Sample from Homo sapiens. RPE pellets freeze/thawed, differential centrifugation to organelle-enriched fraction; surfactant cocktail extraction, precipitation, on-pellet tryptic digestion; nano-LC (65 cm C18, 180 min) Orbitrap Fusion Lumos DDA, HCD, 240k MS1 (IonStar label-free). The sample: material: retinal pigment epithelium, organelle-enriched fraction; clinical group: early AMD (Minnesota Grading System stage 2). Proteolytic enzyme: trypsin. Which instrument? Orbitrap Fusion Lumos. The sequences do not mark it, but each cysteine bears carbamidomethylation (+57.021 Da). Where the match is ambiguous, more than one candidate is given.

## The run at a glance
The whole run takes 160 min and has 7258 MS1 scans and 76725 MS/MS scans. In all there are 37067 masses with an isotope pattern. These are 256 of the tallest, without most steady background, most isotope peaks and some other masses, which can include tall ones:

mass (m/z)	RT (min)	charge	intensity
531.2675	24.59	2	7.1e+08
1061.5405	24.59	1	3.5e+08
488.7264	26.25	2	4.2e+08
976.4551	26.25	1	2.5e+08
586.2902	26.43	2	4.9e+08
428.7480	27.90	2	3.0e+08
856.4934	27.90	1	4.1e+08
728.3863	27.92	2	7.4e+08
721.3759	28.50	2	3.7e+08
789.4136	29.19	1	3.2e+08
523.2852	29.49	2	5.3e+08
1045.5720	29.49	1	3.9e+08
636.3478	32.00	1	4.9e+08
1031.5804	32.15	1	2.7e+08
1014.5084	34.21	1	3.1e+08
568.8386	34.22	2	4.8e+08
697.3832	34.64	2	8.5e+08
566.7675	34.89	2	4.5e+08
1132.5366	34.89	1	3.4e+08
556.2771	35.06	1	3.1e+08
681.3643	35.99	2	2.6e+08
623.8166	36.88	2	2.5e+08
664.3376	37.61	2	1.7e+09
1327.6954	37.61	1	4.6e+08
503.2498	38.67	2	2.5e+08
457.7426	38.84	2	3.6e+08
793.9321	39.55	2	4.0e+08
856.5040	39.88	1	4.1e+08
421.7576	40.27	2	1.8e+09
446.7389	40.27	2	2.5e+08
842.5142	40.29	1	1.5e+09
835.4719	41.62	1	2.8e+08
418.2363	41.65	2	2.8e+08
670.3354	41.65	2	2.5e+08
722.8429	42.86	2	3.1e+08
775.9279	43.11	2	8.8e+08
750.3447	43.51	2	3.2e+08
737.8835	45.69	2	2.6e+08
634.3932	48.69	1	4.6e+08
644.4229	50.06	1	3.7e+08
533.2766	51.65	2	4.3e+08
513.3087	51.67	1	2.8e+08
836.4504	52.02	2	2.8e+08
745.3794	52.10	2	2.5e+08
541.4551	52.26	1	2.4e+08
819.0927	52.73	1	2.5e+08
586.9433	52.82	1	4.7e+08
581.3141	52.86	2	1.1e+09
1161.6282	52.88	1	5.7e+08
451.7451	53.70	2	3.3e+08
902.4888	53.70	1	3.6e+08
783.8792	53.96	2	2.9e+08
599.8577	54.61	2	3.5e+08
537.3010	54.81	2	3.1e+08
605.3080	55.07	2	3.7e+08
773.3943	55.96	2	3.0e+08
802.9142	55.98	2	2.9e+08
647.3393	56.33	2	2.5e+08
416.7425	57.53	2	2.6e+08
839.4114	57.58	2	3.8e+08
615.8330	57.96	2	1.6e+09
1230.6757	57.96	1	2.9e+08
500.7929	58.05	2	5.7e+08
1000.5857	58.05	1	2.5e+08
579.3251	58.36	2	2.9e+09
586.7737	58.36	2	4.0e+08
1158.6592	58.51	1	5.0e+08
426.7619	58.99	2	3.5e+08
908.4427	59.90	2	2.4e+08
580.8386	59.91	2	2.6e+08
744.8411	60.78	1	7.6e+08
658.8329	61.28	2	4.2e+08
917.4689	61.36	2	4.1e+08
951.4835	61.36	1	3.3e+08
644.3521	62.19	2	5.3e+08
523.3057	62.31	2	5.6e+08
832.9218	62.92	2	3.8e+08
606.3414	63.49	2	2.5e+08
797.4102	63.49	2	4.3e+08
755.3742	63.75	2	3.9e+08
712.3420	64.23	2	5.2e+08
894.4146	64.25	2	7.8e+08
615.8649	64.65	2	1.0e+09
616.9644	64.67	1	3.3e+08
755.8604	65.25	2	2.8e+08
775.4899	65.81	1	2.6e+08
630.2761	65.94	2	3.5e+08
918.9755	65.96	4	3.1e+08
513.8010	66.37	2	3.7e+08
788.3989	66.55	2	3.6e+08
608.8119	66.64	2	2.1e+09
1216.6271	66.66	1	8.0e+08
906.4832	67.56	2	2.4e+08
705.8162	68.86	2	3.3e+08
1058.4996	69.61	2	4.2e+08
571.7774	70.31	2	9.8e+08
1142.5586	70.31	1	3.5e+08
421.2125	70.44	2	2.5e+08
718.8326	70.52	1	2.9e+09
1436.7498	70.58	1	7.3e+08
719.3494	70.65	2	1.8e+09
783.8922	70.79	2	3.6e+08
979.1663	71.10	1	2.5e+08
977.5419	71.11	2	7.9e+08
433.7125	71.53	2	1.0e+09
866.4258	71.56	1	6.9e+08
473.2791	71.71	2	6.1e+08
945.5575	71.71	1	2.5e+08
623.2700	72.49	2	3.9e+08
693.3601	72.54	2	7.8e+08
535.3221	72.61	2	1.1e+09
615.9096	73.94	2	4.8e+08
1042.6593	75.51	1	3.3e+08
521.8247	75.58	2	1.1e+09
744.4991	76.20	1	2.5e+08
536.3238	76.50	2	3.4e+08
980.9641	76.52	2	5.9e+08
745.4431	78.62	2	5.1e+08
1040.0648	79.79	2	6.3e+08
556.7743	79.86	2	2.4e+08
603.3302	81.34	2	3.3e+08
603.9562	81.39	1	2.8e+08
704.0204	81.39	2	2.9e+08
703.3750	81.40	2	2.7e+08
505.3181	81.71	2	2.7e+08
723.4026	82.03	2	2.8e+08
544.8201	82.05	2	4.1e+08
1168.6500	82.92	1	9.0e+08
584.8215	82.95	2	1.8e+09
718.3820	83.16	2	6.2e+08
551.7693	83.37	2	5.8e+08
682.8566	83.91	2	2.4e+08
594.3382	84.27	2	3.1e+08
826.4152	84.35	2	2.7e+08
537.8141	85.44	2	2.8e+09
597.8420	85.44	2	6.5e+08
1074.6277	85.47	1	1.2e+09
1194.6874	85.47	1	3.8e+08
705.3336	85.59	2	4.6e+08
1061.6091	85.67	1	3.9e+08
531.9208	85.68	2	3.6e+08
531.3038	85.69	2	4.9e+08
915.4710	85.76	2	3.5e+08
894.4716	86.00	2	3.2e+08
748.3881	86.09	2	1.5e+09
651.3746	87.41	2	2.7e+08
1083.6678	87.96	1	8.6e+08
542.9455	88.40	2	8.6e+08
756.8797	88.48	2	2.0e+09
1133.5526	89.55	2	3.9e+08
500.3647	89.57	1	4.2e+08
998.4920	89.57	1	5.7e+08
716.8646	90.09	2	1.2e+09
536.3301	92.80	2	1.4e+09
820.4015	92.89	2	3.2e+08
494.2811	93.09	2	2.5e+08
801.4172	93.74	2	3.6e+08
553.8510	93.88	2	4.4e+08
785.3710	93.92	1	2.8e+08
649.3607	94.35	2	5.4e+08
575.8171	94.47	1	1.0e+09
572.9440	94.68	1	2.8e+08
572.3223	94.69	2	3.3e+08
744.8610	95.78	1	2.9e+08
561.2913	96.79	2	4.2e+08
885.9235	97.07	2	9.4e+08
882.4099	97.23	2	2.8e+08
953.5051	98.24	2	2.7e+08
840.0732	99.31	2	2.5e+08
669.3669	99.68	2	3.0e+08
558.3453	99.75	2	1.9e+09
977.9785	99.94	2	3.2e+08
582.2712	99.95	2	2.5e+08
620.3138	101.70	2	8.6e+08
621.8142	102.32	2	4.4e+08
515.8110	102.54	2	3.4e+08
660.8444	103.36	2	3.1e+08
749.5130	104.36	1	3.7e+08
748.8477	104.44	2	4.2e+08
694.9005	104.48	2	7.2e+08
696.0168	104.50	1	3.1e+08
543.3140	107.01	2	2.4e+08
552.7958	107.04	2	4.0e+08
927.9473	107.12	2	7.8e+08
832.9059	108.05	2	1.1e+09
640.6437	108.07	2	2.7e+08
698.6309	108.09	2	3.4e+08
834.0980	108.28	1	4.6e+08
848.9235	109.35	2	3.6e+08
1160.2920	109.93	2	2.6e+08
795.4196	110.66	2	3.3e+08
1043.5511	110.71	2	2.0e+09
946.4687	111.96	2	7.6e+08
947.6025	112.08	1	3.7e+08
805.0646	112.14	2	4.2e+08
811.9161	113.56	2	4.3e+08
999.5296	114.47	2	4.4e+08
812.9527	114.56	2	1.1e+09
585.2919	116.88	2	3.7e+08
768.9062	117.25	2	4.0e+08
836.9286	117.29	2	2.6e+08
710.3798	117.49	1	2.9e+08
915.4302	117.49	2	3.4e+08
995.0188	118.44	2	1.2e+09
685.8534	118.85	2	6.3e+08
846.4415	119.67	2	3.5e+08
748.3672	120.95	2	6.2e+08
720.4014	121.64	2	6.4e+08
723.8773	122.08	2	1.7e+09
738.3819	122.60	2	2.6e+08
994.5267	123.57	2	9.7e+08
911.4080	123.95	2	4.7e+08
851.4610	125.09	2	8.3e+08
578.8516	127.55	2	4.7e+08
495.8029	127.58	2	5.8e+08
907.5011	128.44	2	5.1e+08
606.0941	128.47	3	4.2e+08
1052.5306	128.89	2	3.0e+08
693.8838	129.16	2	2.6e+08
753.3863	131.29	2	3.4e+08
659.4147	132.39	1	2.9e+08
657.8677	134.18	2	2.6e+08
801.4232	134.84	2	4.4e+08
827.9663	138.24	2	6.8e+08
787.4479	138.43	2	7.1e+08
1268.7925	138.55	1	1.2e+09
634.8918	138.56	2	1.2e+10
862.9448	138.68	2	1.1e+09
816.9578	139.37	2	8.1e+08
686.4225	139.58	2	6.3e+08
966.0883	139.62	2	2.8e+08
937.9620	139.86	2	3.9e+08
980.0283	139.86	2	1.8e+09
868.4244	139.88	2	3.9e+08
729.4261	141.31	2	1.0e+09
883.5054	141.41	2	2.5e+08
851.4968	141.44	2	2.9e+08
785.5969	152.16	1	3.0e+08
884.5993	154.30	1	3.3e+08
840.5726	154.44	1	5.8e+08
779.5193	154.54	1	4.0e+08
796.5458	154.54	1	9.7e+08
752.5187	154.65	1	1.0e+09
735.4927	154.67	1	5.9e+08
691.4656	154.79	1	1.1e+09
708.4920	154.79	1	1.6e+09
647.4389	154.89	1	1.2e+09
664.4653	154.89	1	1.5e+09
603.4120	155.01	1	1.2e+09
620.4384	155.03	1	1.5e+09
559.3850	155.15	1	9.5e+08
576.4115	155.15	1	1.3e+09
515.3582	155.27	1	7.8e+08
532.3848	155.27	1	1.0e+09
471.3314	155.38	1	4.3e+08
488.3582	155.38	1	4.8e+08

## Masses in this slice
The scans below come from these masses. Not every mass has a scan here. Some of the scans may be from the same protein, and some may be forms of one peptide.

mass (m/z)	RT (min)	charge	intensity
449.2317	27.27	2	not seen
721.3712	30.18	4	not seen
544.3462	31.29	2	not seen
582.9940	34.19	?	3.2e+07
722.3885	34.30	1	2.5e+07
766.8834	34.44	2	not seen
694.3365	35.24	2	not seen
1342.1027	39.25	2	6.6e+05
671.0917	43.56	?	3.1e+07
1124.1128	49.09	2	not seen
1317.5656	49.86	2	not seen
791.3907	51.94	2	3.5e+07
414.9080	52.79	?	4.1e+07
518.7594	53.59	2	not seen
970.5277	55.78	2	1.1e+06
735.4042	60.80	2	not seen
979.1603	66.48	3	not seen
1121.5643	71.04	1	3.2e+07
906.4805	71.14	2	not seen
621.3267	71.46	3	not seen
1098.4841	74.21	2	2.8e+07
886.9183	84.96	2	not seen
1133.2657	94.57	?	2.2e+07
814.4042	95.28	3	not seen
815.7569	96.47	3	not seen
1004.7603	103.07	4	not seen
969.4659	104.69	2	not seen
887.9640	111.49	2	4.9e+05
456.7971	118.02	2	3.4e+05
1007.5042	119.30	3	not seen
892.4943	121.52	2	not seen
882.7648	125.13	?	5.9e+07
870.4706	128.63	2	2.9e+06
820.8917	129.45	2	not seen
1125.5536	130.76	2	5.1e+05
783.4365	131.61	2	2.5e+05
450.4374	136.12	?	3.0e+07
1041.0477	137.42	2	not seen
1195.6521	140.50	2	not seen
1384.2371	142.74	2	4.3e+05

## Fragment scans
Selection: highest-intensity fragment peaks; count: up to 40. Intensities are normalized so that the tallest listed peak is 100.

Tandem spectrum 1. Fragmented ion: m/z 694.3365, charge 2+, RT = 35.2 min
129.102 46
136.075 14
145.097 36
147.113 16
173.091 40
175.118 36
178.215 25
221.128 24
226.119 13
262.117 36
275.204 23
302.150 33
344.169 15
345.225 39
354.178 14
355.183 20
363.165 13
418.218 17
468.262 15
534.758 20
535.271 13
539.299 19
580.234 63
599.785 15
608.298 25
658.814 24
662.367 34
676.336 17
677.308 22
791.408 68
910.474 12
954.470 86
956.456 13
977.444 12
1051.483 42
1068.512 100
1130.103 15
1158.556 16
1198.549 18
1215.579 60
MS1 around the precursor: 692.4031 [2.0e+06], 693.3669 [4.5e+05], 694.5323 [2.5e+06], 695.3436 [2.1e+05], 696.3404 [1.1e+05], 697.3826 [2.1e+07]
Marked peaks:
y1 +K: 147.113
y2 +K: 275.204
y5 +NCL: 662.367
y6 +E: 791.408
y7 +Y: 954.470
y8 +N: 1068.512
y8^2: 534.758
y9 +F: 1215.579
y9^2: 608.298
y10^2 +T: 658.814
b2 +AT: 173.091
y1-H2O: 129.102
y8-NH3: 1051.483
y9-NH3: 1198.549
y9-NH3^2: 599.785
b3-H2O: 302.150
b5-NH3: 580.234
a2: 145.097
int FN: 262.117
int TFN: 363.165
Y immonium: 136.075
Leading candidate: ATFNYENCLKK, probability 0.99
From: Sodium- and chloride-dependent transporter XTRP3 (SLC6A20, Q9NP91)

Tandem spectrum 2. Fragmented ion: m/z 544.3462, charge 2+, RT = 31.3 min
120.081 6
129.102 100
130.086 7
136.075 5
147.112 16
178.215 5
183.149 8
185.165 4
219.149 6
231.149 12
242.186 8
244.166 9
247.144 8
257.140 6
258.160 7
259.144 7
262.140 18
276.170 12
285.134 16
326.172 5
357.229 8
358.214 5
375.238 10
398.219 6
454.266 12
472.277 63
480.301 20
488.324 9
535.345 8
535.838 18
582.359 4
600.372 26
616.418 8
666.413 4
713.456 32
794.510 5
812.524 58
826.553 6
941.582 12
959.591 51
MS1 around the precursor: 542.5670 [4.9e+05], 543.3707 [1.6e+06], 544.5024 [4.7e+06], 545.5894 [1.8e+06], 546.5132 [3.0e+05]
Marked peaks:
y1 +K: 147.112
y2 +D: 262.140
y4 +PI: 472.277
y5 +K: 600.372
y6 +I: 713.456
y6^2: 357.229
y7 +V: 812.524
y8 +F: 959.591
y8^2: 480.301
b2 +KF: 276.170
b3 +V: 375.238
b4 +I: 488.324
b5 +K: 616.418
b7 +PI: 826.553
b8 +D: 941.582
y1-H2O: 129.102
y1-NH3: 130.086
y4-H2O: 454.266
y5-H2O: 582.359
y7-H2O: 794.510
b2-H2O: 258.160
b2-NH3: 259.144
b3-NH3: 358.214
parent-H2O^2: 535.345
parent-NH3^2: 535.838
int FV-CO: 219.149
int IK: 242.186
int FV: 247.144
int PID: 326.172
F immonium: 120.081
Leading candidate: KFVIKPIDK, probability 0.99
From: Ezrin (EZR, P15311) (or a close relative)

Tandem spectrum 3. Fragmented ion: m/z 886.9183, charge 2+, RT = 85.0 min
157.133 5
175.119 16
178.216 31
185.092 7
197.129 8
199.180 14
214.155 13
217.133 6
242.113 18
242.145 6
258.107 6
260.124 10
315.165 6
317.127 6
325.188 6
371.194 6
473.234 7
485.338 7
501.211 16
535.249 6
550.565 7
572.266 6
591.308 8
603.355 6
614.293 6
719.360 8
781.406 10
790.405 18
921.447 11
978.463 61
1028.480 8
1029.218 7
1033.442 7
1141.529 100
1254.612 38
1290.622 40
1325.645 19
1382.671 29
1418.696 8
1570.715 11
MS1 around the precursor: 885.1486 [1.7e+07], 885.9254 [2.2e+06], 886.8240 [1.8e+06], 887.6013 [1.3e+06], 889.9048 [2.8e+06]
Marked peaks:
y1 +R: 175.119
y5: 591.308
y6 +Q: 719.360
y7 +A: 790.405
y8 +M: 921.447
y9 +G: 978.463
y10 +Y: 1141.529
y11 +I: 1254.612
y12 +A: 1325.645
y13 +G: 1382.671
y15 +GM: 1570.715
b3 +TTG: 260.124
y4-NH3: 473.234
b2-H2O: 185.092
b3-H2O: 242.113
b6-H2O: 501.211
b7-H2O: 614.293
int GMGA: 317.127
Leading candidate: TTGMGAIYGMAQTTVDR, probability 0.99
From: Sphingosine-1-phosphate lyase 1 (SGPL1, O95470)

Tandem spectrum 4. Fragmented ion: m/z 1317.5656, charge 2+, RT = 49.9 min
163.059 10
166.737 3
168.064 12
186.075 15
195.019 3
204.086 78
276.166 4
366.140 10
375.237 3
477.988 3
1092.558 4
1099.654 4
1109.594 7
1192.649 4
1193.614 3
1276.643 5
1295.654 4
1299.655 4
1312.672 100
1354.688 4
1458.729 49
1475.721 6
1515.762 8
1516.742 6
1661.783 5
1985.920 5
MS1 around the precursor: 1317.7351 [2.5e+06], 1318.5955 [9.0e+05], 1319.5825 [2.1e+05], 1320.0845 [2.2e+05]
Marked peaks:
y2 +TR: 276.166
y3 +V: 375.237
oxonium HexNAc-2H2O: 168.064
oxonium HexNAc-H2O: 186.075
oxonium HexNAc: 204.086
oxonium HexHexNAc: 366.140
Y0: 1109.594
Y1: 1312.672
Y1+Fuc: 1458.729
Y2: 1515.762
Y2+Fuc: 1661.783
Leading candidate: GSLSYLN[Glycan:HexNAc2Hex6Fuc1]VTR, probability 0.90
From: Cathepsin D (CTSD, P07339)

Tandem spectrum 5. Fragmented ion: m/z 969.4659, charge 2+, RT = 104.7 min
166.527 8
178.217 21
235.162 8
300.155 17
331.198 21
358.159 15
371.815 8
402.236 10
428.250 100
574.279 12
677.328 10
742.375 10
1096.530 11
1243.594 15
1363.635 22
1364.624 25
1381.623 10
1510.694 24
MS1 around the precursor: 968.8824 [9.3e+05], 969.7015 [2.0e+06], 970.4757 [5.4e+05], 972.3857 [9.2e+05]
Marked peaks:
y3 +PSK: 331.198
y4 +P: 428.250
y10: 1096.530
y11 +F: 1243.594
b3 +EDL: 358.159
b12: 1363.635
b13 +F: 1510.694
b6-H2O: 677.328
Leading candidate: EDLLSHFYETGAFPPSK, probability 0.90
From: Acyl-CoA:lysophosphatidylglycerol acyltransferase 1 (LPGAT1, Q92604)

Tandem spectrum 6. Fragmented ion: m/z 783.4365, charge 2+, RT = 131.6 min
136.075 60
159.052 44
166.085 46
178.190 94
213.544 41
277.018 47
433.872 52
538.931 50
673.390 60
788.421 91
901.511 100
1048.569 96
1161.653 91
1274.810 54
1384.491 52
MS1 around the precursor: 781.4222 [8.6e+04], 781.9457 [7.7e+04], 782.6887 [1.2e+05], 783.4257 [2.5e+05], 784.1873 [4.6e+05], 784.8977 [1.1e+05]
Marked peaks:
y6: 673.390
y7 +N[Deamidated]: 788.421
y8 +L: 901.511
y9 +F: 1048.569
y10 +L: 1161.653
Y immonium: 136.075
Leading candidate: IYQLFLN[Deamidated]GNLLTR, probability 0.90
From: SLIT and NTRK-like protein 2 (SLITRK2, Q9H156)

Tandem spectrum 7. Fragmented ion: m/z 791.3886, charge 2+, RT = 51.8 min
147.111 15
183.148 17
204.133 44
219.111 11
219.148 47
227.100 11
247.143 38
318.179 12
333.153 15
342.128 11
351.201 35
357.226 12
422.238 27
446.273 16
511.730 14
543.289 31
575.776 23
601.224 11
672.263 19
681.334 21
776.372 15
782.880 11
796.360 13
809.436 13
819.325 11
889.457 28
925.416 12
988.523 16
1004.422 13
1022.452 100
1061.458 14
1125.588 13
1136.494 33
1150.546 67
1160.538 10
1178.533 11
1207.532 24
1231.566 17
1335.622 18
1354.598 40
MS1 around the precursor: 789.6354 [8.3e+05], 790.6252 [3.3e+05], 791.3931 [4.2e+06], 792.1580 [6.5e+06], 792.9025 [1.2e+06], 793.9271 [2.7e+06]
Marked peaks:
y1 +K: 147.111
y2 +G: 204.133
y3 +F: 351.201
y4 +A: 422.238
y6 +CV: 681.334
y7 +D: 796.360
y9 +PE: 1022.452
y9^2: 511.730
y10 +N: 1136.494
y11 +A: 1207.532
y12 +F: 1354.598
b4: 446.273
b9: 1061.458
b10 +V: 1160.538
b11 +A: 1231.566
b3-H2O: 357.226
b5-NH3: 543.289
int FA: 219.111
int VF-CO: 219.148
int PE: 227.100
int VF: 247.143
int VFA: 318.179
int FAN: 333.153
int PED: 342.128
int PEDCV: 601.224
int PEDCVA: 672.263
Leading candidate: KVFANPEDCVAFGK, probability 0.99
From: Microsomal glutathione S-transferase 1 (MGST1, P10620)
Further peaks fit a co-eluting peptide: SLGAEHVITEEELR [z=2] - y6 776.372, y7 889.457, y8 988.523, y9 1125.588

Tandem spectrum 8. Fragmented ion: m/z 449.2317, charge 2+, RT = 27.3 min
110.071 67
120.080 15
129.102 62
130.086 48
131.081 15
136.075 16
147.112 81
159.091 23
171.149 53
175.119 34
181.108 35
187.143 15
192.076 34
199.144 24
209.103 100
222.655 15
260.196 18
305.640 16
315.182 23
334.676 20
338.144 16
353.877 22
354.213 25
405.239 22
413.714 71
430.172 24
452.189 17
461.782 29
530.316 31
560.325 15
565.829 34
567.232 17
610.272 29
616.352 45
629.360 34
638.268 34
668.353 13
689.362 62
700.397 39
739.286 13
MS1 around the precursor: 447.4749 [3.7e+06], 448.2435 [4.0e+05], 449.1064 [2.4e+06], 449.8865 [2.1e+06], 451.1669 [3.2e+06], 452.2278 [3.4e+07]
Marked peaks:
y1 +K: 147.112
y2 +L: 260.196
y4 +NW: 560.325
y5 +E: 689.362
y6^2 +H: 413.714
b2 +AH: 209.103
b3 +E: 338.144
b4 +N: 452.189
b5 +W: 638.268
y1-H2O: 129.102
y1-NH3: 130.086
a2: 181.108
a5: 610.272
int ENW: 430.172
int HENW: 567.232
H immonium: 110.071
W immonium: 159.091
Leading candidate: AHENWLK, probability 0.99
From: Transport and Golgi organization protein 1 homolog (MIA3, Q5JRA6)

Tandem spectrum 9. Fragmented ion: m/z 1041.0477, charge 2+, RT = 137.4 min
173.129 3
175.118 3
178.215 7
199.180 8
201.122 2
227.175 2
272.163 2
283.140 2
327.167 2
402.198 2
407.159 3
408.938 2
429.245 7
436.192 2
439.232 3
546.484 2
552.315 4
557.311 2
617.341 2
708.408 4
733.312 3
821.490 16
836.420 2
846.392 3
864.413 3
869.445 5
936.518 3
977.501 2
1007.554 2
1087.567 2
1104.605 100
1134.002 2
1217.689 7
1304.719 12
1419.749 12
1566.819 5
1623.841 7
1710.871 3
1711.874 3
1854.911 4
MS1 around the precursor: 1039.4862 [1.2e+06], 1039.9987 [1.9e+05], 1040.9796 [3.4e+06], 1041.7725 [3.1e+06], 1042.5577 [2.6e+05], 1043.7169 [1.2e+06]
Marked peaks: no ion series assigned
Leading candidate: no peptide assigned

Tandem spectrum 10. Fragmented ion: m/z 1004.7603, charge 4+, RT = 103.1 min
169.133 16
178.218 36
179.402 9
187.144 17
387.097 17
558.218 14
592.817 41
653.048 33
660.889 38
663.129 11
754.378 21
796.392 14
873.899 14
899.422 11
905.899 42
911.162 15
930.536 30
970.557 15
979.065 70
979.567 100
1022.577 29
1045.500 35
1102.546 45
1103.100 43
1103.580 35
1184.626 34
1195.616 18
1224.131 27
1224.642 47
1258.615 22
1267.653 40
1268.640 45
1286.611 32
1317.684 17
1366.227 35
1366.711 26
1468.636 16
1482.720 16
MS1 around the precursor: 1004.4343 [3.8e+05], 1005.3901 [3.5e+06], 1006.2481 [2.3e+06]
Marked peaks:
y12^2: 660.889
y17^2: 930.536
y18^2 +P: 979.065
y18^3: 653.048
y19^2 +S: 1022.577
y22^2 +GEC: 1195.616
y23^2 +G: 1224.131
y24^2 +S: 1267.653
b7: 754.378
b10 +GSF: 1045.500
b13 +GPS: 1286.611
b15 +PV: 1482.720
y18-NH3^2: 970.557
a13: 1258.615
y18^2+i: 979.567
y23^2+i: 1224.642
Leading candidate: RGPLSQN[Deamidated]GSFGPSPVSGGECSPPLTVEPPVRPLSATLNR, probability 0.85
From: Transport and Golgi organization protein 1 homolog (MIA3, Q5JRA6)

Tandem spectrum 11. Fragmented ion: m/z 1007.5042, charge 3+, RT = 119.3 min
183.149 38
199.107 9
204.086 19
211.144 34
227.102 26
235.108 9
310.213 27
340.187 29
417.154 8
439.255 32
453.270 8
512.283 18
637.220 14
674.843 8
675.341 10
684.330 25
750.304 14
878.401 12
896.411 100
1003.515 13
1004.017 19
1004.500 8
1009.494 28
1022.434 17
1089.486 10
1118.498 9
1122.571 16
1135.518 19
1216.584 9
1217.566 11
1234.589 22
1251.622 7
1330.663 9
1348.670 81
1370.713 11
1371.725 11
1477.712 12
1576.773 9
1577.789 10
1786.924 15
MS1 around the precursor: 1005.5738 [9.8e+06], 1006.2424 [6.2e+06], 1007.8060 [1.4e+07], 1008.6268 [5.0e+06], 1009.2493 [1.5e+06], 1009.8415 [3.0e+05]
Marked peaks:
y4: 512.283
y6 +GD: 684.330
y8 +PD: 896.411
y9 +L: 1009.494
y10 +I: 1122.571
y11 +E: 1251.622
y12 +P: 1348.670
y12^2: 674.843
y13 +E: 1477.712
y14 +V: 1576.773
y16 +PI: 1786.924
b2 +YA: 235.108
b9: 1022.434
b10 +I: 1135.518
b11 +V: 1234.589
y8-H2O: 878.401
y12-H2O: 1330.663
b10-NH3: 1118.498
b11-H2O: 1216.584
b11-NH3: 1217.566
int PI-CO: 183.149
int EP-CO: 199.107
int PI: 211.144
int EP: 227.102
int IVP: 310.213
int PEI: 340.187
int CQQ: 417.154
int PIVE: 439.255
int PEIL: 453.270
int PDGDHD: 637.220
y12^2+i: 675.341
y14+i: 1577.789
Leading candidate: YASICQQNGIVPIVEPEILPDGDHDLK, probability 0.99
From: Fructose-bisphosphate aldolase A (ALDOA, P04075) (or a close relative)

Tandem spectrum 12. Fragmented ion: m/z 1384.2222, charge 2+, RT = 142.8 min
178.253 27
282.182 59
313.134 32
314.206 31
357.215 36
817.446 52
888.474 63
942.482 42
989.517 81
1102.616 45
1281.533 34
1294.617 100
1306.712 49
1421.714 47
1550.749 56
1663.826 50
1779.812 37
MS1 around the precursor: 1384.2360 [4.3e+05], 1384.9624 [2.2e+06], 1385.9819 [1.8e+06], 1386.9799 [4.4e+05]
Marked peaks:
y7: 817.446
y8 +A: 888.474
y9 +T: 989.517
y10 +L: 1102.616
y12 +GF: 1306.712
y13 +D: 1421.714
y14 +E: 1550.749
y15 +L: 1663.826
y3-NH3: 357.215
b3-H2O: 282.182
int SLL: 314.206
Leading candidate: VSLLLTNTFDLEDGFLTASNLEQVK, probability 0.90
From: Sodium- and chloride-dependent transporter XTRP3 (SLC6A20, Q9NP91)

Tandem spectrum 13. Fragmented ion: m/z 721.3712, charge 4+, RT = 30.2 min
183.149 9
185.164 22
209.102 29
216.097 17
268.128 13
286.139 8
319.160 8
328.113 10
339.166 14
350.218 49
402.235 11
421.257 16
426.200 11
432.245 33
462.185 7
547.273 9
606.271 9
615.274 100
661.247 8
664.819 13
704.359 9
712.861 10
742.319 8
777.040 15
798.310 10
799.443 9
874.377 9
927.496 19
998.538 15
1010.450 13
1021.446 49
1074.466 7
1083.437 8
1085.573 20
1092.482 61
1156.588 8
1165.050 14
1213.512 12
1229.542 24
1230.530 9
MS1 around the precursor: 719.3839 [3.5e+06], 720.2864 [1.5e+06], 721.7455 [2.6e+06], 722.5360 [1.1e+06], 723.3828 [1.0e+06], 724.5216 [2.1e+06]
Marked peaks: no ion series assigned
Leading candidate: no confident match

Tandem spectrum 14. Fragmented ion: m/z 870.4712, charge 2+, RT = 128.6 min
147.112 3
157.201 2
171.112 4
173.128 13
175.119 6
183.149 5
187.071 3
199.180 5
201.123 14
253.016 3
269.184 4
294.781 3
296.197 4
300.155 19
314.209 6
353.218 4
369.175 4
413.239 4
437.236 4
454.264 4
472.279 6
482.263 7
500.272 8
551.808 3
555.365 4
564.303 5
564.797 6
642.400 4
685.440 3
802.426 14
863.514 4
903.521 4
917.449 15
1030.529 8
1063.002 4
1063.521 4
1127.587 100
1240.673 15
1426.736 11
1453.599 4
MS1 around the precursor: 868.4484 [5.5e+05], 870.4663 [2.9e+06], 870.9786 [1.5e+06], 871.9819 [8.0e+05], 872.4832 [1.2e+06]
Marked peaks:
y1 +R: 175.119
y5: 555.365
y6 +S: 642.400
y7 +C: 802.426
y8 +D: 917.449
y9 +I: 1030.529
y10 +P: 1127.587
y10^2: 564.303
y11 +L: 1240.673
y13 +GE: 1426.736
b2 +SL: 201.123
b3 +L: 314.209
b5 +GE: 500.272
b3-H2O: 296.197
b4-H2O: 353.218
b5-H2O: 482.263
a2: 173.128
a5: 472.279
int LG: 171.112
int GE: 187.071
int LGE: 300.155
int LLGE: 413.239
Leading candidate: SLLGELPIDCSPALVR, probability 0.99
From: GATOR1 complex protein NPRL3 (NPRL3, Q12980)

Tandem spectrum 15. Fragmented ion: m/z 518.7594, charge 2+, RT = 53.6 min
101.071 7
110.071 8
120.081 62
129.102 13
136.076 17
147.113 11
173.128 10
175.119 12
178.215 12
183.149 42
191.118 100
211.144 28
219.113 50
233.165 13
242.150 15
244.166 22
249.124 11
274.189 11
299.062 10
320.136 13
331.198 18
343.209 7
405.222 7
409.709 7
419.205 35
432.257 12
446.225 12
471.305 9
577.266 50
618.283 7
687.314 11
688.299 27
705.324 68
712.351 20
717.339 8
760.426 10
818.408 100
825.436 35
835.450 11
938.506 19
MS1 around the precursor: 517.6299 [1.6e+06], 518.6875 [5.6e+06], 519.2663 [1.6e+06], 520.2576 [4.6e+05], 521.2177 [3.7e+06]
Marked peaks:
y1 +K: 147.113
y2 +P: 244.166
y3 +S: 331.198
y4 +D: 446.225
y5 +M: 577.266
y6 +Q: 705.324
y7 +L: 818.408
y7^2: 409.709
b2 +AF: 219.113
y1-H2O: 129.102
y6-H2O: 687.314
y6-NH3: 688.299
a2: 191.118
int LQ: 242.150
Q immonium: 101.071
F immonium: 120.081
Leading candidate: AFLQMDSPK, probability 0.99
From: Serine/threonine-protein kinase Sgk3 (SGK3, Q96BR1)

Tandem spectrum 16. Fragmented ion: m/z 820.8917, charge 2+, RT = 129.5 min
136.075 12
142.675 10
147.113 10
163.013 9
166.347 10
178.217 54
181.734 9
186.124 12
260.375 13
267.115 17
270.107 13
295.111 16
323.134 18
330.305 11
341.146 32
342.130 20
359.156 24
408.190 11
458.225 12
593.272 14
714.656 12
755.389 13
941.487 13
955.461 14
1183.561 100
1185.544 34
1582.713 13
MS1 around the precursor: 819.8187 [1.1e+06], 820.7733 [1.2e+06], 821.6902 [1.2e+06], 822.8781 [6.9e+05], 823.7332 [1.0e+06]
Marked peaks:
y1 +K: 147.113
y5: 755.389
y7 +AE: 955.461
y9 +PM: 1183.561
b4: 359.156
b5 +V: 458.225
b3-H2O: 270.107
b4-H2O: 341.146
Leading candidate: EASAVPMAEFQWFK, probability 0.90
From: Opioid-binding protein/cell adhesion molecule (OPCML, Q14982)

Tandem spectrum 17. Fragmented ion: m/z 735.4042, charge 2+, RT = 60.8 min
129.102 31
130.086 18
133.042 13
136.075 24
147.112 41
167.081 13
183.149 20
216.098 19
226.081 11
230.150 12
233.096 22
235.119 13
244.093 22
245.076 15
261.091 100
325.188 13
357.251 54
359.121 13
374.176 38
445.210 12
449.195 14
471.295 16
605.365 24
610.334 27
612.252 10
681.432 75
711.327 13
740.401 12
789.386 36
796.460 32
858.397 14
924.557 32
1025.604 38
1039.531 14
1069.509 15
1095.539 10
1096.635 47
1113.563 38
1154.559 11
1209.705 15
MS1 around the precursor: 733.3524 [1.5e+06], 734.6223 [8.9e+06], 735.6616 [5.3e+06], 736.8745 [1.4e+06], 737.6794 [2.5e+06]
Marked peaks:
y1 +K: 147.112
y3 +PI: 357.251
y4 +N: 471.295
y6 +PL: 681.432
y7 +D: 796.460
y8 +K: 924.557
y9 +T: 1025.604
y10 +A: 1096.635
y11^2 +I: 605.365
b2 +ME: 261.091
b3 +I: 374.176
b4 +A: 445.210
b7 +TKD: 789.386
b10 +PLN: 1113.563
y1-H2O: 129.102
y1-NH3: 130.086
b10-H2O: 1095.539
a2: 233.096
int TK: 230.150
int PLN: 325.188
Leading candidate: MEIATKDPLNPIK, probability 0.99
From: Inorganic pyrophosphatase (PPA1, Q15181)

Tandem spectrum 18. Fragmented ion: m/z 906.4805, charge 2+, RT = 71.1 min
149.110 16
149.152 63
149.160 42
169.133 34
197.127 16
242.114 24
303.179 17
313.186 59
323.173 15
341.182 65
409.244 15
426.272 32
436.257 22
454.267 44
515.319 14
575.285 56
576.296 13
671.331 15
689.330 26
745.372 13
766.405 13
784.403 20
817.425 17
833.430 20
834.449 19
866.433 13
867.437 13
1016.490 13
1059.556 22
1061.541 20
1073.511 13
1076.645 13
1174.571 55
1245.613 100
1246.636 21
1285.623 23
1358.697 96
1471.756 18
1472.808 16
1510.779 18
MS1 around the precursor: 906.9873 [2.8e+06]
Marked peaks:
y5: 575.285
y6 +N: 689.330
y7 +K: 817.425
y9 +EI: 1059.556
y10 +D: 1174.571
y11 +A: 1245.613
y12 +L: 1358.697
y15^2 +PVI: 834.449
b3 +SGP: 242.114
b4 +V: 341.182
b5 +I: 454.267
b16^2: 833.430
b4-H2O: 323.173
b5-H2O: 436.257
a4: 313.186
a5: 426.272
int PV-CO: 169.133
int PV: 197.127
Leading candidate: SGPVILADEIKNPAMEK, probability 0.99
From: Arfaptin-1 (ARFIP1, P53367)

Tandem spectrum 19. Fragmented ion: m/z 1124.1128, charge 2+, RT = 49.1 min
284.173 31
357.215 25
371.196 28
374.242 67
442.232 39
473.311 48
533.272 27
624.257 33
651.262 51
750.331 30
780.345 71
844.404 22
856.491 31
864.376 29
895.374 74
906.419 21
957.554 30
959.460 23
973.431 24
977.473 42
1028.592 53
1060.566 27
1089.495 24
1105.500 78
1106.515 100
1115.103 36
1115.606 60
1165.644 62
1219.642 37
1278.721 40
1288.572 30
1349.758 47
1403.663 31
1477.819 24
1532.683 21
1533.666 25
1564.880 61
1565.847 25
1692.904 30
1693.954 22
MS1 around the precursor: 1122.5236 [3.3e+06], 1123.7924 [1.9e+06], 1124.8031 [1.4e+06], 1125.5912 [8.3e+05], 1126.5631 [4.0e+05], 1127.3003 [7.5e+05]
Marked peaks:
y7: 856.491
y8 +T: 957.554
y9 +A: 1028.592
y10 +H: 1165.644
y11 +L: 1278.721
y12 +A: 1349.758
y13 +Q: 1477.819
y14 +S: 1564.880
y15 +Q: 1692.904
b4: 371.196
b5 +A: 442.232
b12: 1219.642
parent-H2O^2: 1115.103
parent-NH3^2: 1115.606
Leading candidate: AAVEALQSQALHATSQQPLRK, probability 0.99
From: Septin-8 (SEPTIN8, Q92599)

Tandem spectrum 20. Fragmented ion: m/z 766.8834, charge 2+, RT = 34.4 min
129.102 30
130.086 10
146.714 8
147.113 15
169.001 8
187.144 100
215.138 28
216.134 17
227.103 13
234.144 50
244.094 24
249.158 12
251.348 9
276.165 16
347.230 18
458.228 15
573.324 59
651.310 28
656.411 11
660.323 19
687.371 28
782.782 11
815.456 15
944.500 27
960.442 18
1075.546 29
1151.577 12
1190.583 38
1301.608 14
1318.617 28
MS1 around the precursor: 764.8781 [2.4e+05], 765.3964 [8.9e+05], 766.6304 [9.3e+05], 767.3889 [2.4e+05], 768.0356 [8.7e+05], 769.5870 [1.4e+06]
Marked peaks:
y1 +K: 147.113
y2 +S: 234.144
y3 +L: 347.230
y5 +PE: 573.324
y6 +N: 687.371
y7 +K: 815.456
y8 +E: 944.500
y9 +M: 1075.546
y10 +D: 1190.583
y11 +Q: 1318.617
b2 +TL: 215.138
b4 +QD: 458.228
b8: 960.442
y1-H2O: 129.102
y1-NH3: 130.086
y2-H2O: 216.134
y11-NH3: 1301.608
y11-NH3^2: 651.310
a2: 187.144
int PE: 227.103
int QD: 244.094
Leading candidate: TLQDMEKNPELSK, probability 0.99
From: Transport and Golgi organization protein 1 homolog (MIA3, Q5JRA6)

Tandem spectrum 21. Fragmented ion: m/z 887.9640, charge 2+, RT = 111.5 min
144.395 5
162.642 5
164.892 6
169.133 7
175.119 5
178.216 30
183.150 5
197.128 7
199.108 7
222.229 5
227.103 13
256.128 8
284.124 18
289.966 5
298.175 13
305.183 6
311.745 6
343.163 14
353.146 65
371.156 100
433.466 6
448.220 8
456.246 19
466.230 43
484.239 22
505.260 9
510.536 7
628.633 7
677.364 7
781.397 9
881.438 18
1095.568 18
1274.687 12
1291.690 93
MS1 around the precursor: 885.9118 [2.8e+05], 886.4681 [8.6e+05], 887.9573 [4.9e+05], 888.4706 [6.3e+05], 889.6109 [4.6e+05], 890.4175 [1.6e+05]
Marked peaks: no ion series assigned
Leading candidate: none found

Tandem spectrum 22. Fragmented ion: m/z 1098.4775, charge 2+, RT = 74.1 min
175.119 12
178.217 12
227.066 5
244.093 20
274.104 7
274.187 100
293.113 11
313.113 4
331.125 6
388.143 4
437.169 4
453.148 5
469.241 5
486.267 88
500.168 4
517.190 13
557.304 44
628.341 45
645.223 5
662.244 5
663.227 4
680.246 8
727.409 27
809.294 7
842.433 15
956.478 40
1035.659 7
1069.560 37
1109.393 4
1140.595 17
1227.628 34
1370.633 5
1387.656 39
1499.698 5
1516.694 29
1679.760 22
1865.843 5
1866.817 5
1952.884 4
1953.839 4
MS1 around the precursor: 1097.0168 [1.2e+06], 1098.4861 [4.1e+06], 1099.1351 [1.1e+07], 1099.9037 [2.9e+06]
Marked peaks:
y1 +R: 175.119
y2 +V: 274.187
y4 +PD: 486.267
y5 +A: 557.304
y6 +A: 628.341
y7 +V: 727.409
y8 +D: 842.433
y9 +N: 956.478
y10 +L: 1069.560
y11 +A: 1140.595
y12 +S: 1227.628
y13 +C: 1387.656
y14 +E: 1516.694
y15 +Y: 1679.760
y17 +GE: 1865.843
y18 +S: 1952.884
b2 +DQ: 244.093
b3 +S: 331.125
b4 +G: 388.143
b5 +E: 517.190
b6 +Y: 680.246
b7 +E: 809.294
y4-NH3: 469.241
y13-NH3: 1370.633
y14-NH3: 1499.698
b2-NH3: 227.066
b3-H2O: 313.113
b5-NH3: 500.168
b6-H2O: 662.244
b6-NH3: 663.227
b10-H2O: 1109.393
int SGE: 274.104
int EY: 293.113
int SGEY: 437.169
Leading candidate: DQSGEYECSALNDVAAPDVR, probability 0.99
From: Opioid-binding protein/cell adhesion molecule (OPCML, Q14982)

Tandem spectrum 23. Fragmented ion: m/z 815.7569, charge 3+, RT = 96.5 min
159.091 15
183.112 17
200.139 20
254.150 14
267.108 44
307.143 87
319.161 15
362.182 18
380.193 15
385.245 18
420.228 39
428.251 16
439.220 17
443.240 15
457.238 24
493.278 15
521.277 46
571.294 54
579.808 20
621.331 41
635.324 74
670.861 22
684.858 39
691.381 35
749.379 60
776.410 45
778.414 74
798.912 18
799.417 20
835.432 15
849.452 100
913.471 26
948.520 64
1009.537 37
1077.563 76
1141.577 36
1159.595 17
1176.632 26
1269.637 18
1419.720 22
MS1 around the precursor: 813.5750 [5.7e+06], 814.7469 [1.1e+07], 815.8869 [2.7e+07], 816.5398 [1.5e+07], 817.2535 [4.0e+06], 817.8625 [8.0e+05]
Marked peaks:
y2 +CK: 307.143
y3 +L: 420.228
y4 +T: 521.277
y6 +GL: 691.381
y7 +S: 778.414
y8 +A: 849.452
y9 +V: 948.520
y10 +E: 1077.563
y11 +V: 1176.632
y13 +DQ: 1419.720
y15^2 +HL: 835.432
b2 +KA: 200.139
b6: 776.410
b7 +H: 913.471
b7^2: 457.238
b9 +LD: 1141.577
b9^2: 571.294
b10 +Q: 1269.637
b10^2: 635.324
b11^2 +V: 684.858
b12^2 +E: 749.379
b13^2 +V: 798.912
y11-NH3: 1159.595
y11-H2O^2: 579.808
b2-NH3: 183.112
b6-NH3^2: 380.193
b8-NH3: 1009.537
int GLTL: 385.245
W immonium: 159.091
b13^2+i: 799.417
Leading candidate: KAYWQVHLDQVEVASGLTLCK, probability 0.99
From: Cathepsin D (CTSD, P07339)

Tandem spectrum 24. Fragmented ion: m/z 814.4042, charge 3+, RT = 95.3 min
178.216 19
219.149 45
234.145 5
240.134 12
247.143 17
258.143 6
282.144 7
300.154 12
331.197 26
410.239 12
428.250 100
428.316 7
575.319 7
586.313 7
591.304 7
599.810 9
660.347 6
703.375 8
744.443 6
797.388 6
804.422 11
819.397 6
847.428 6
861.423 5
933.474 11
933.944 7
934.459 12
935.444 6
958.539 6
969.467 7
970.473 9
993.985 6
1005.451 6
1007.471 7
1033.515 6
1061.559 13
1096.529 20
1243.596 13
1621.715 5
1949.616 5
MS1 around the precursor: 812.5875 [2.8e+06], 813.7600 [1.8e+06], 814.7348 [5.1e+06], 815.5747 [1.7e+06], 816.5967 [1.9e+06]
Compared with scan 5, this peptide measures about 503.27 Da heavier. Recurring here: that scan's y3, y4, y10 and y11. Moved by the same mass: that scan's b3 to 861.423 (b7 here).
Marked peaks:
y2 +SK: 234.145
y3 +P: 331.197
y4 +P: 428.250
y5 +F: 575.319
y7 +GA: 703.375
y8 +T: 804.422
y9 +E: 933.474
y10 +Y: 1096.529
y11 +F: 1243.596
y15^2: 847.428
y17^2 +ED: 969.467
y18^2 +K: 1033.515
b2 +FV: 247.143
b7: 861.423
b9 +LS: 1061.559
b10^2 +H: 599.810
b13^2 +FYE: 819.397
b16^2 +TGA: 933.944
b17^2 +F: 1007.471
y4-H2O: 410.239
b10-NH3^2: 591.304
a2: 219.149
int EK-H2O: 240.134
int EK: 258.143
int PPS: 282.144
Leading candidate: FVEKEDLLSHFYETGAFPPSK, probability 0.99
From: Acyl-CoA:lysophosphatidylglycerol acyltransferase 1 (LPGAT1, Q92604)

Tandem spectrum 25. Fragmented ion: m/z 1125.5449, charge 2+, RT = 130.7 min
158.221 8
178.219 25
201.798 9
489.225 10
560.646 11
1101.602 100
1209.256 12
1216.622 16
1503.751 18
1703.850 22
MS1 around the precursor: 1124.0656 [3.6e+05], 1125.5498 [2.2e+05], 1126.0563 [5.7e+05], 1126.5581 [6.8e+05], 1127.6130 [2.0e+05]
Marked peaks:
y10: 1101.602
y11 +D: 1216.622
y14 +GMV: 1503.751
y16 +AE: 1703.850
Leading candidate: FENGVAEGMVDPSLNPISAFR, probability 0.60
From: Alpha-1,3-mannosyl-glycoprotein 4-beta-N-acetylglucosaminyltransferase A (MGAT4A, Q9UM21), if the peptide is right

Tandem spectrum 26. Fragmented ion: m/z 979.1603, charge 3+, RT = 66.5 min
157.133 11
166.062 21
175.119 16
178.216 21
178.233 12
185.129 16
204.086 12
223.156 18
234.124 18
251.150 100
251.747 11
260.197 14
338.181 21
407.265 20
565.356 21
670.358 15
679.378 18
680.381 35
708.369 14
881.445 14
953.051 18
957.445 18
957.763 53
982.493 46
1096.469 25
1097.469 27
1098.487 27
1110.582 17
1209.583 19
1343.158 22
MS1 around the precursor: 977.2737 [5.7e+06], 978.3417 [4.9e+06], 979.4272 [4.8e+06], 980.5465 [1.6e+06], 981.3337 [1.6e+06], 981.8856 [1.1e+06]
Marked peaks:
y2 +LK: 260.197
y3 +F: 407.265
y8: 982.493
y9 +K: 1110.582
y12^2 +PHA: 708.369
y25^2: 1343.158
b2 +LH: 251.150
b3 +S: 338.181
b8: 881.445
a2: 223.156
Leading candidate: LHSTSQNINLGPSGNPHAKPTDFDFLK, probability 0.90
From: Serine/threonine-protein kinase Sgk3 (SGK3, Q96BR1)

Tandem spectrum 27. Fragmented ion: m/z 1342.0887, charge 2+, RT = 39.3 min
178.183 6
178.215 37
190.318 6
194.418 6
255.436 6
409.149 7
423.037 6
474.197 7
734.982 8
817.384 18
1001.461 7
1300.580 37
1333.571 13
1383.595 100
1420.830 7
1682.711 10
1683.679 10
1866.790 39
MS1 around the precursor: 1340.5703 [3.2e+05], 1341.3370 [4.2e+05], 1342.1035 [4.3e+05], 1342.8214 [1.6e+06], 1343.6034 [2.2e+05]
Marked peaks:
y14: 1383.595
y17 +PSD: 1682.711
y19 +PS: 1866.790
b4: 474.197
b8: 817.384
b10 +PS: 1001.461
b13 +PSD: 1300.580
parent-NH3^2: 1333.571
Leading candidate: WSAEASGKPSPSDPGSGTATMMNSSSR, probability 0.60
From: Transport and Golgi organization protein 1 homolog (MIA3, Q5JRA6), if the peptide is right

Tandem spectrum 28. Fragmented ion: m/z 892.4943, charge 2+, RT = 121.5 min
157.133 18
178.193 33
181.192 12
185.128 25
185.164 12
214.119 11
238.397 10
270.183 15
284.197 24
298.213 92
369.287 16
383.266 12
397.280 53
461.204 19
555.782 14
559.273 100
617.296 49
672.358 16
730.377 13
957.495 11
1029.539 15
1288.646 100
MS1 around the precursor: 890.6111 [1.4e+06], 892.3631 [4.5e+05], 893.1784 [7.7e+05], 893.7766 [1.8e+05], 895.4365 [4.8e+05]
Marked peaks:
y5: 559.273
y6 +I: 672.358
y9 +EGV: 957.495
y12 +PYA: 1288.646
b2 +AL: 185.128
b3 +I: 298.213
b4 +V: 397.280
a2: 157.133
a4: 369.287
int GVI: 270.183
int PYAE: 461.204
int PYAEGV: 617.296
Leading candidate: ALIVVPYAEGVIPDEAK, probability 0.90
From: Serine/arginine-rich splicing factor 11 (SRSF11, Q05519)

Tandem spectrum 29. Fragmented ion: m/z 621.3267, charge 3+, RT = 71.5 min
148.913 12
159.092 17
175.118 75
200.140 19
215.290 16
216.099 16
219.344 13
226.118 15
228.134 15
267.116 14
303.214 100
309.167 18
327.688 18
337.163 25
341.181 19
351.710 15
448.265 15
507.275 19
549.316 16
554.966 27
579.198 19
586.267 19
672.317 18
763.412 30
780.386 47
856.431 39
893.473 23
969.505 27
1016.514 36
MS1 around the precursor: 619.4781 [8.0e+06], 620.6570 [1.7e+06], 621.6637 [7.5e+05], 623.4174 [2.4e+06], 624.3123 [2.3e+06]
Marked peaks:
y1 +R: 175.118
y2 +K: 303.214
y5^2 +HVD: 327.688
y7 +SD: 856.431
y8 +L: 969.505
y13^2: 763.412
y14^3 +H: 554.966
b4: 337.163
b6 +GL: 507.275
b8 +LC: 780.386
b9 +L: 893.473
a4: 309.167
Leading candidate: AGAHGLLCLLSDHVDKR, probability 0.99
From: Glyoxylate reductase/hydroxypyruvate reductase (GRHPR, Q9UBQ7)

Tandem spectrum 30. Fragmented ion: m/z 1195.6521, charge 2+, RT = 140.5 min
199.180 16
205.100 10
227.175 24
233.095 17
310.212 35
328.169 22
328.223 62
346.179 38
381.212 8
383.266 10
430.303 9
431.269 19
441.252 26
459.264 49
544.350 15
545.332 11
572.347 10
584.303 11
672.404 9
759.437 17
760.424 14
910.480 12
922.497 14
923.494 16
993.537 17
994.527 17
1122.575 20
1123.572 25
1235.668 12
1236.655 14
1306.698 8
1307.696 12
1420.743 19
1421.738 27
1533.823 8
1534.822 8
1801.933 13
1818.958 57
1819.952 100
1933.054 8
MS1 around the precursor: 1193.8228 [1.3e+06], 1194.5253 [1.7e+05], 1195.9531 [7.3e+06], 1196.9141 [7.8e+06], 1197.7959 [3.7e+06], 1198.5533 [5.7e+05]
Marked peaks:
y4: 430.303
y5 +N: 544.350
y7 +GA: 672.404
y8 +S: 759.437
y9 +Y: 922.497
y10 +A: 993.537
y11 +E: 1122.575
y12 +I: 1235.668
y13 +A: 1306.698
y14 +N: 1420.743
y15 +I: 1533.823
y18 +PTS: 1818.958
b2 +II: 227.175
b3 +T: 328.223
b4 +M: 459.264
b5 +L: 572.347
y18-NH3: 1801.933
b3-H2O: 310.212
b4-H2O: 441.252
a2: 199.180
a4: 431.269
int TM-CO: 205.100
int TM: 233.095
int ITM-H2O: 328.169
int ITM: 346.179
int PTSINA: 584.303
y9+i: 923.494
y11+i: 1123.572
y13+i: 1307.696
y14+i: 1421.738
y15+i: 1534.822
y18+i: 1819.952
Leading candidate: IITMLPTSINAIEAYSGANGILK, probability 0.99
From: 3-hydroxyisobutyrate dehydrogenase, mitochondrial (HIBADH, P31937)

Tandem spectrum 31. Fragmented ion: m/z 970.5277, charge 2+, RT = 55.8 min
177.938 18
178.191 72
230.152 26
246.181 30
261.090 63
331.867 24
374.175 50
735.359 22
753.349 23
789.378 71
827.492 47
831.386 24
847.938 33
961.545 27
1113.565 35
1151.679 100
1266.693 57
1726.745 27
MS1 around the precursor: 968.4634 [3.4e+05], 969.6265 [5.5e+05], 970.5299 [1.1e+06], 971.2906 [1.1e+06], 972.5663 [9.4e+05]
Compared with scan 17, the neutral mass is about 470.25 Da heavier. Shared peaks include scan 17's b2, b3, b7 and b10. Moved by the same mass: scan 17's y3 to 827.492 (y7 here), y6 to 1151.679 (y10 here), y7 to 1266.693 (y11 here).
Marked peaks:
y2 +VK: 246.181
y7: 827.492
y10 +PLN: 1151.679
y11 +D: 1266.693
b2 +ME: 261.090
b3 +I: 374.175
b7: 789.378
b10 +PLN: 1113.565
b15^2: 847.938
Leading candidate: MEIATKDPLNPIKQDVK, probability 0.90
From: Inorganic pyrophosphatase (PPA1, Q15181)

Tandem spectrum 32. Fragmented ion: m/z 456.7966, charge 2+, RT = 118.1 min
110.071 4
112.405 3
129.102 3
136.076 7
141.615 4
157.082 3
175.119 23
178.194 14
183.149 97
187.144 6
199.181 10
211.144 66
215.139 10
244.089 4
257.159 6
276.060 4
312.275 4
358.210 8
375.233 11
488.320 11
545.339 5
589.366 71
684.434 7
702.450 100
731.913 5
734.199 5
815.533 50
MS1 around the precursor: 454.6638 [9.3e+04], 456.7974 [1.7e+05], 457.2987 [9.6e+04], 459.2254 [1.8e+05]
Marked peaks:
y1 +R: 175.119
y3 +TV: 375.233
y4 +I: 488.320
y5 +T: 589.366
y6 +I: 702.450
y7 +L: 815.533
b2 +PL: 211.144
y2-NH3: 257.159
y3-NH3: 358.210
y6-H2O: 684.434
a2: 183.149
int IT-CO: 187.144
int IT: 215.139
Leading candidate: PLITITVR, probability 0.99
From: Endoplasmic reticulum aminopeptidase 1 (ERAP1, Q9NZ08)

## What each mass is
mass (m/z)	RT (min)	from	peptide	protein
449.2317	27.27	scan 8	AHENWLK	MIA3
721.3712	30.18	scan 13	unknown	-
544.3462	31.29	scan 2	KFVIKPIDK	EZR (or a close relative)
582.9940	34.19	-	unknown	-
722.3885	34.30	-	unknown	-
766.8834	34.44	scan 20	TLQDMEKNPELSK	MIA3
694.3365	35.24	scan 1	ATFNYENCLKK	SLC6A20
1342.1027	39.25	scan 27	WSAEASGKPSPSDPGSGTATMMNSSSR (uncertain)	MIA3, if the peptide is right
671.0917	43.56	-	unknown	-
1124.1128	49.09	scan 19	AAVEALQSQALHATSQQPLRK	SEPTIN8
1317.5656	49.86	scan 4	GSLSYLN[Glycan:HexNAc2Hex6Fuc1]VTR	CTSD
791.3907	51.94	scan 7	KVFANPEDCVAFGK	MGST1
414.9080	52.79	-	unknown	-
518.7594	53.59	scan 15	AFLQMDSPK	SGK3
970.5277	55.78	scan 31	MEIATKDPLNPIKQDVK	PPA1
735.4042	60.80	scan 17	MEIATKDPLNPIK	PPA1
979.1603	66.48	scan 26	LHSTSQNINLGPSGNPHAKPTDFDFLK	SGK3
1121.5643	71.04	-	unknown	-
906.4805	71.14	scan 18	SGPVILADEIKNPAMEK	ARFIP1
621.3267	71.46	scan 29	AGAHGLLCLLSDHVDKR	GRHPR
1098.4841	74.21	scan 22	DQSGEYECSALNDVAAPDVR	OPCML
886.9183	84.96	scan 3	TTGMGAIYGMAQTTVDR	SGPL1
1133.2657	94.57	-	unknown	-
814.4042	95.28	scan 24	FVEKEDLLSHFYETGAFPPSK	LPGAT1
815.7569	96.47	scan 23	KAYWQVHLDQVEVASGLTLCK	CTSD
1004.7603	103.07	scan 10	RGPLSQN[Deamidated]GSFGPSPVSGGECSPPLTVEPPVRPLSATLNR	MIA3
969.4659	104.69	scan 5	EDLLSHFYETGAFPPSK	LPGAT1
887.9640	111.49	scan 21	unknown	-
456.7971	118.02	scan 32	PLITITVR	ERAP1
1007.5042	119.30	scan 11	YASICQQNGIVPIVEPEILPDGDHDLK	ALDOA (or a close relative)
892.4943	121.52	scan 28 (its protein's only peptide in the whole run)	ALIVVPYAEGVIPDEAK	SRSF11 (rests on one peptide)
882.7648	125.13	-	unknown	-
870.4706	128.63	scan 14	SLLGELPIDCSPALVR	NPRL3
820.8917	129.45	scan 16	EASAVPMAEFQWFK	OPCML
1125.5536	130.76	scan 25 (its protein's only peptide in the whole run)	FENGVAEGMVDPSLNPISAFR (uncertain)	MGAT4A, if the peptide is right (rests on one peptide)
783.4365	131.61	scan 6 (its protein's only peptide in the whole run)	IYQLFLN[Deamidated]GNLLTR	SLITRK2 (rests on one peptide)
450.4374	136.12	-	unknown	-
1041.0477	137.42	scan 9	unknown	-
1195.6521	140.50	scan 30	IITMLPTSINAIEAYSGANGILK	HIBADH
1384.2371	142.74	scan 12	VSLLLTNTFDLEDGFLTASNLEQVK	SLC6A20

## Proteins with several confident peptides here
- Scans 1 and 12: 2 peptides of Sodium- and chloride-dependent transporter XTRP3 (SLC6A20, Q9NP91). These scans cover residues 302-337 of its 592 residues.
- Scans 4 and 23: 2 peptides of Cathepsin D (CTSD, P07339). These scans cover residues 257-287 of its 412 residues.
- Scans 5 and 24: 2 peptides of Acyl-CoA:lysophosphatidylglycerol acyltransferase 1 (LPGAT1, Q92604). These scans cover residues 307-327 of its 370 residues.
- Scans 8, 10 and 20: 3 peptides of Transport and Golgi organization protein 1 homolog (MIA3, Q5JRA6). These scans cover residues 161-173, 1598-1604 and 1658-1696 of its 1907 residues. Scan 27 may belong here too.
- Scans 15 and 26: 2 peptides of Serine/threonine-protein kinase Sgk3 (SGK3, Q96BR1). These scans cover residues 115-123 and 140-166 of its 496 residues.
- Scans 16 and 22: 2 peptides of Opioid-binding protein/cell adhesion molecule (OPCML, Q14982). These scans cover residues 195-214 and 245-258 of its 345 residues.
- Scans 17 and 31: 2 peptides of Inorganic pyrophosphatase (PPA1, Q15181). These scans cover residues 58-74 of its 289 residues.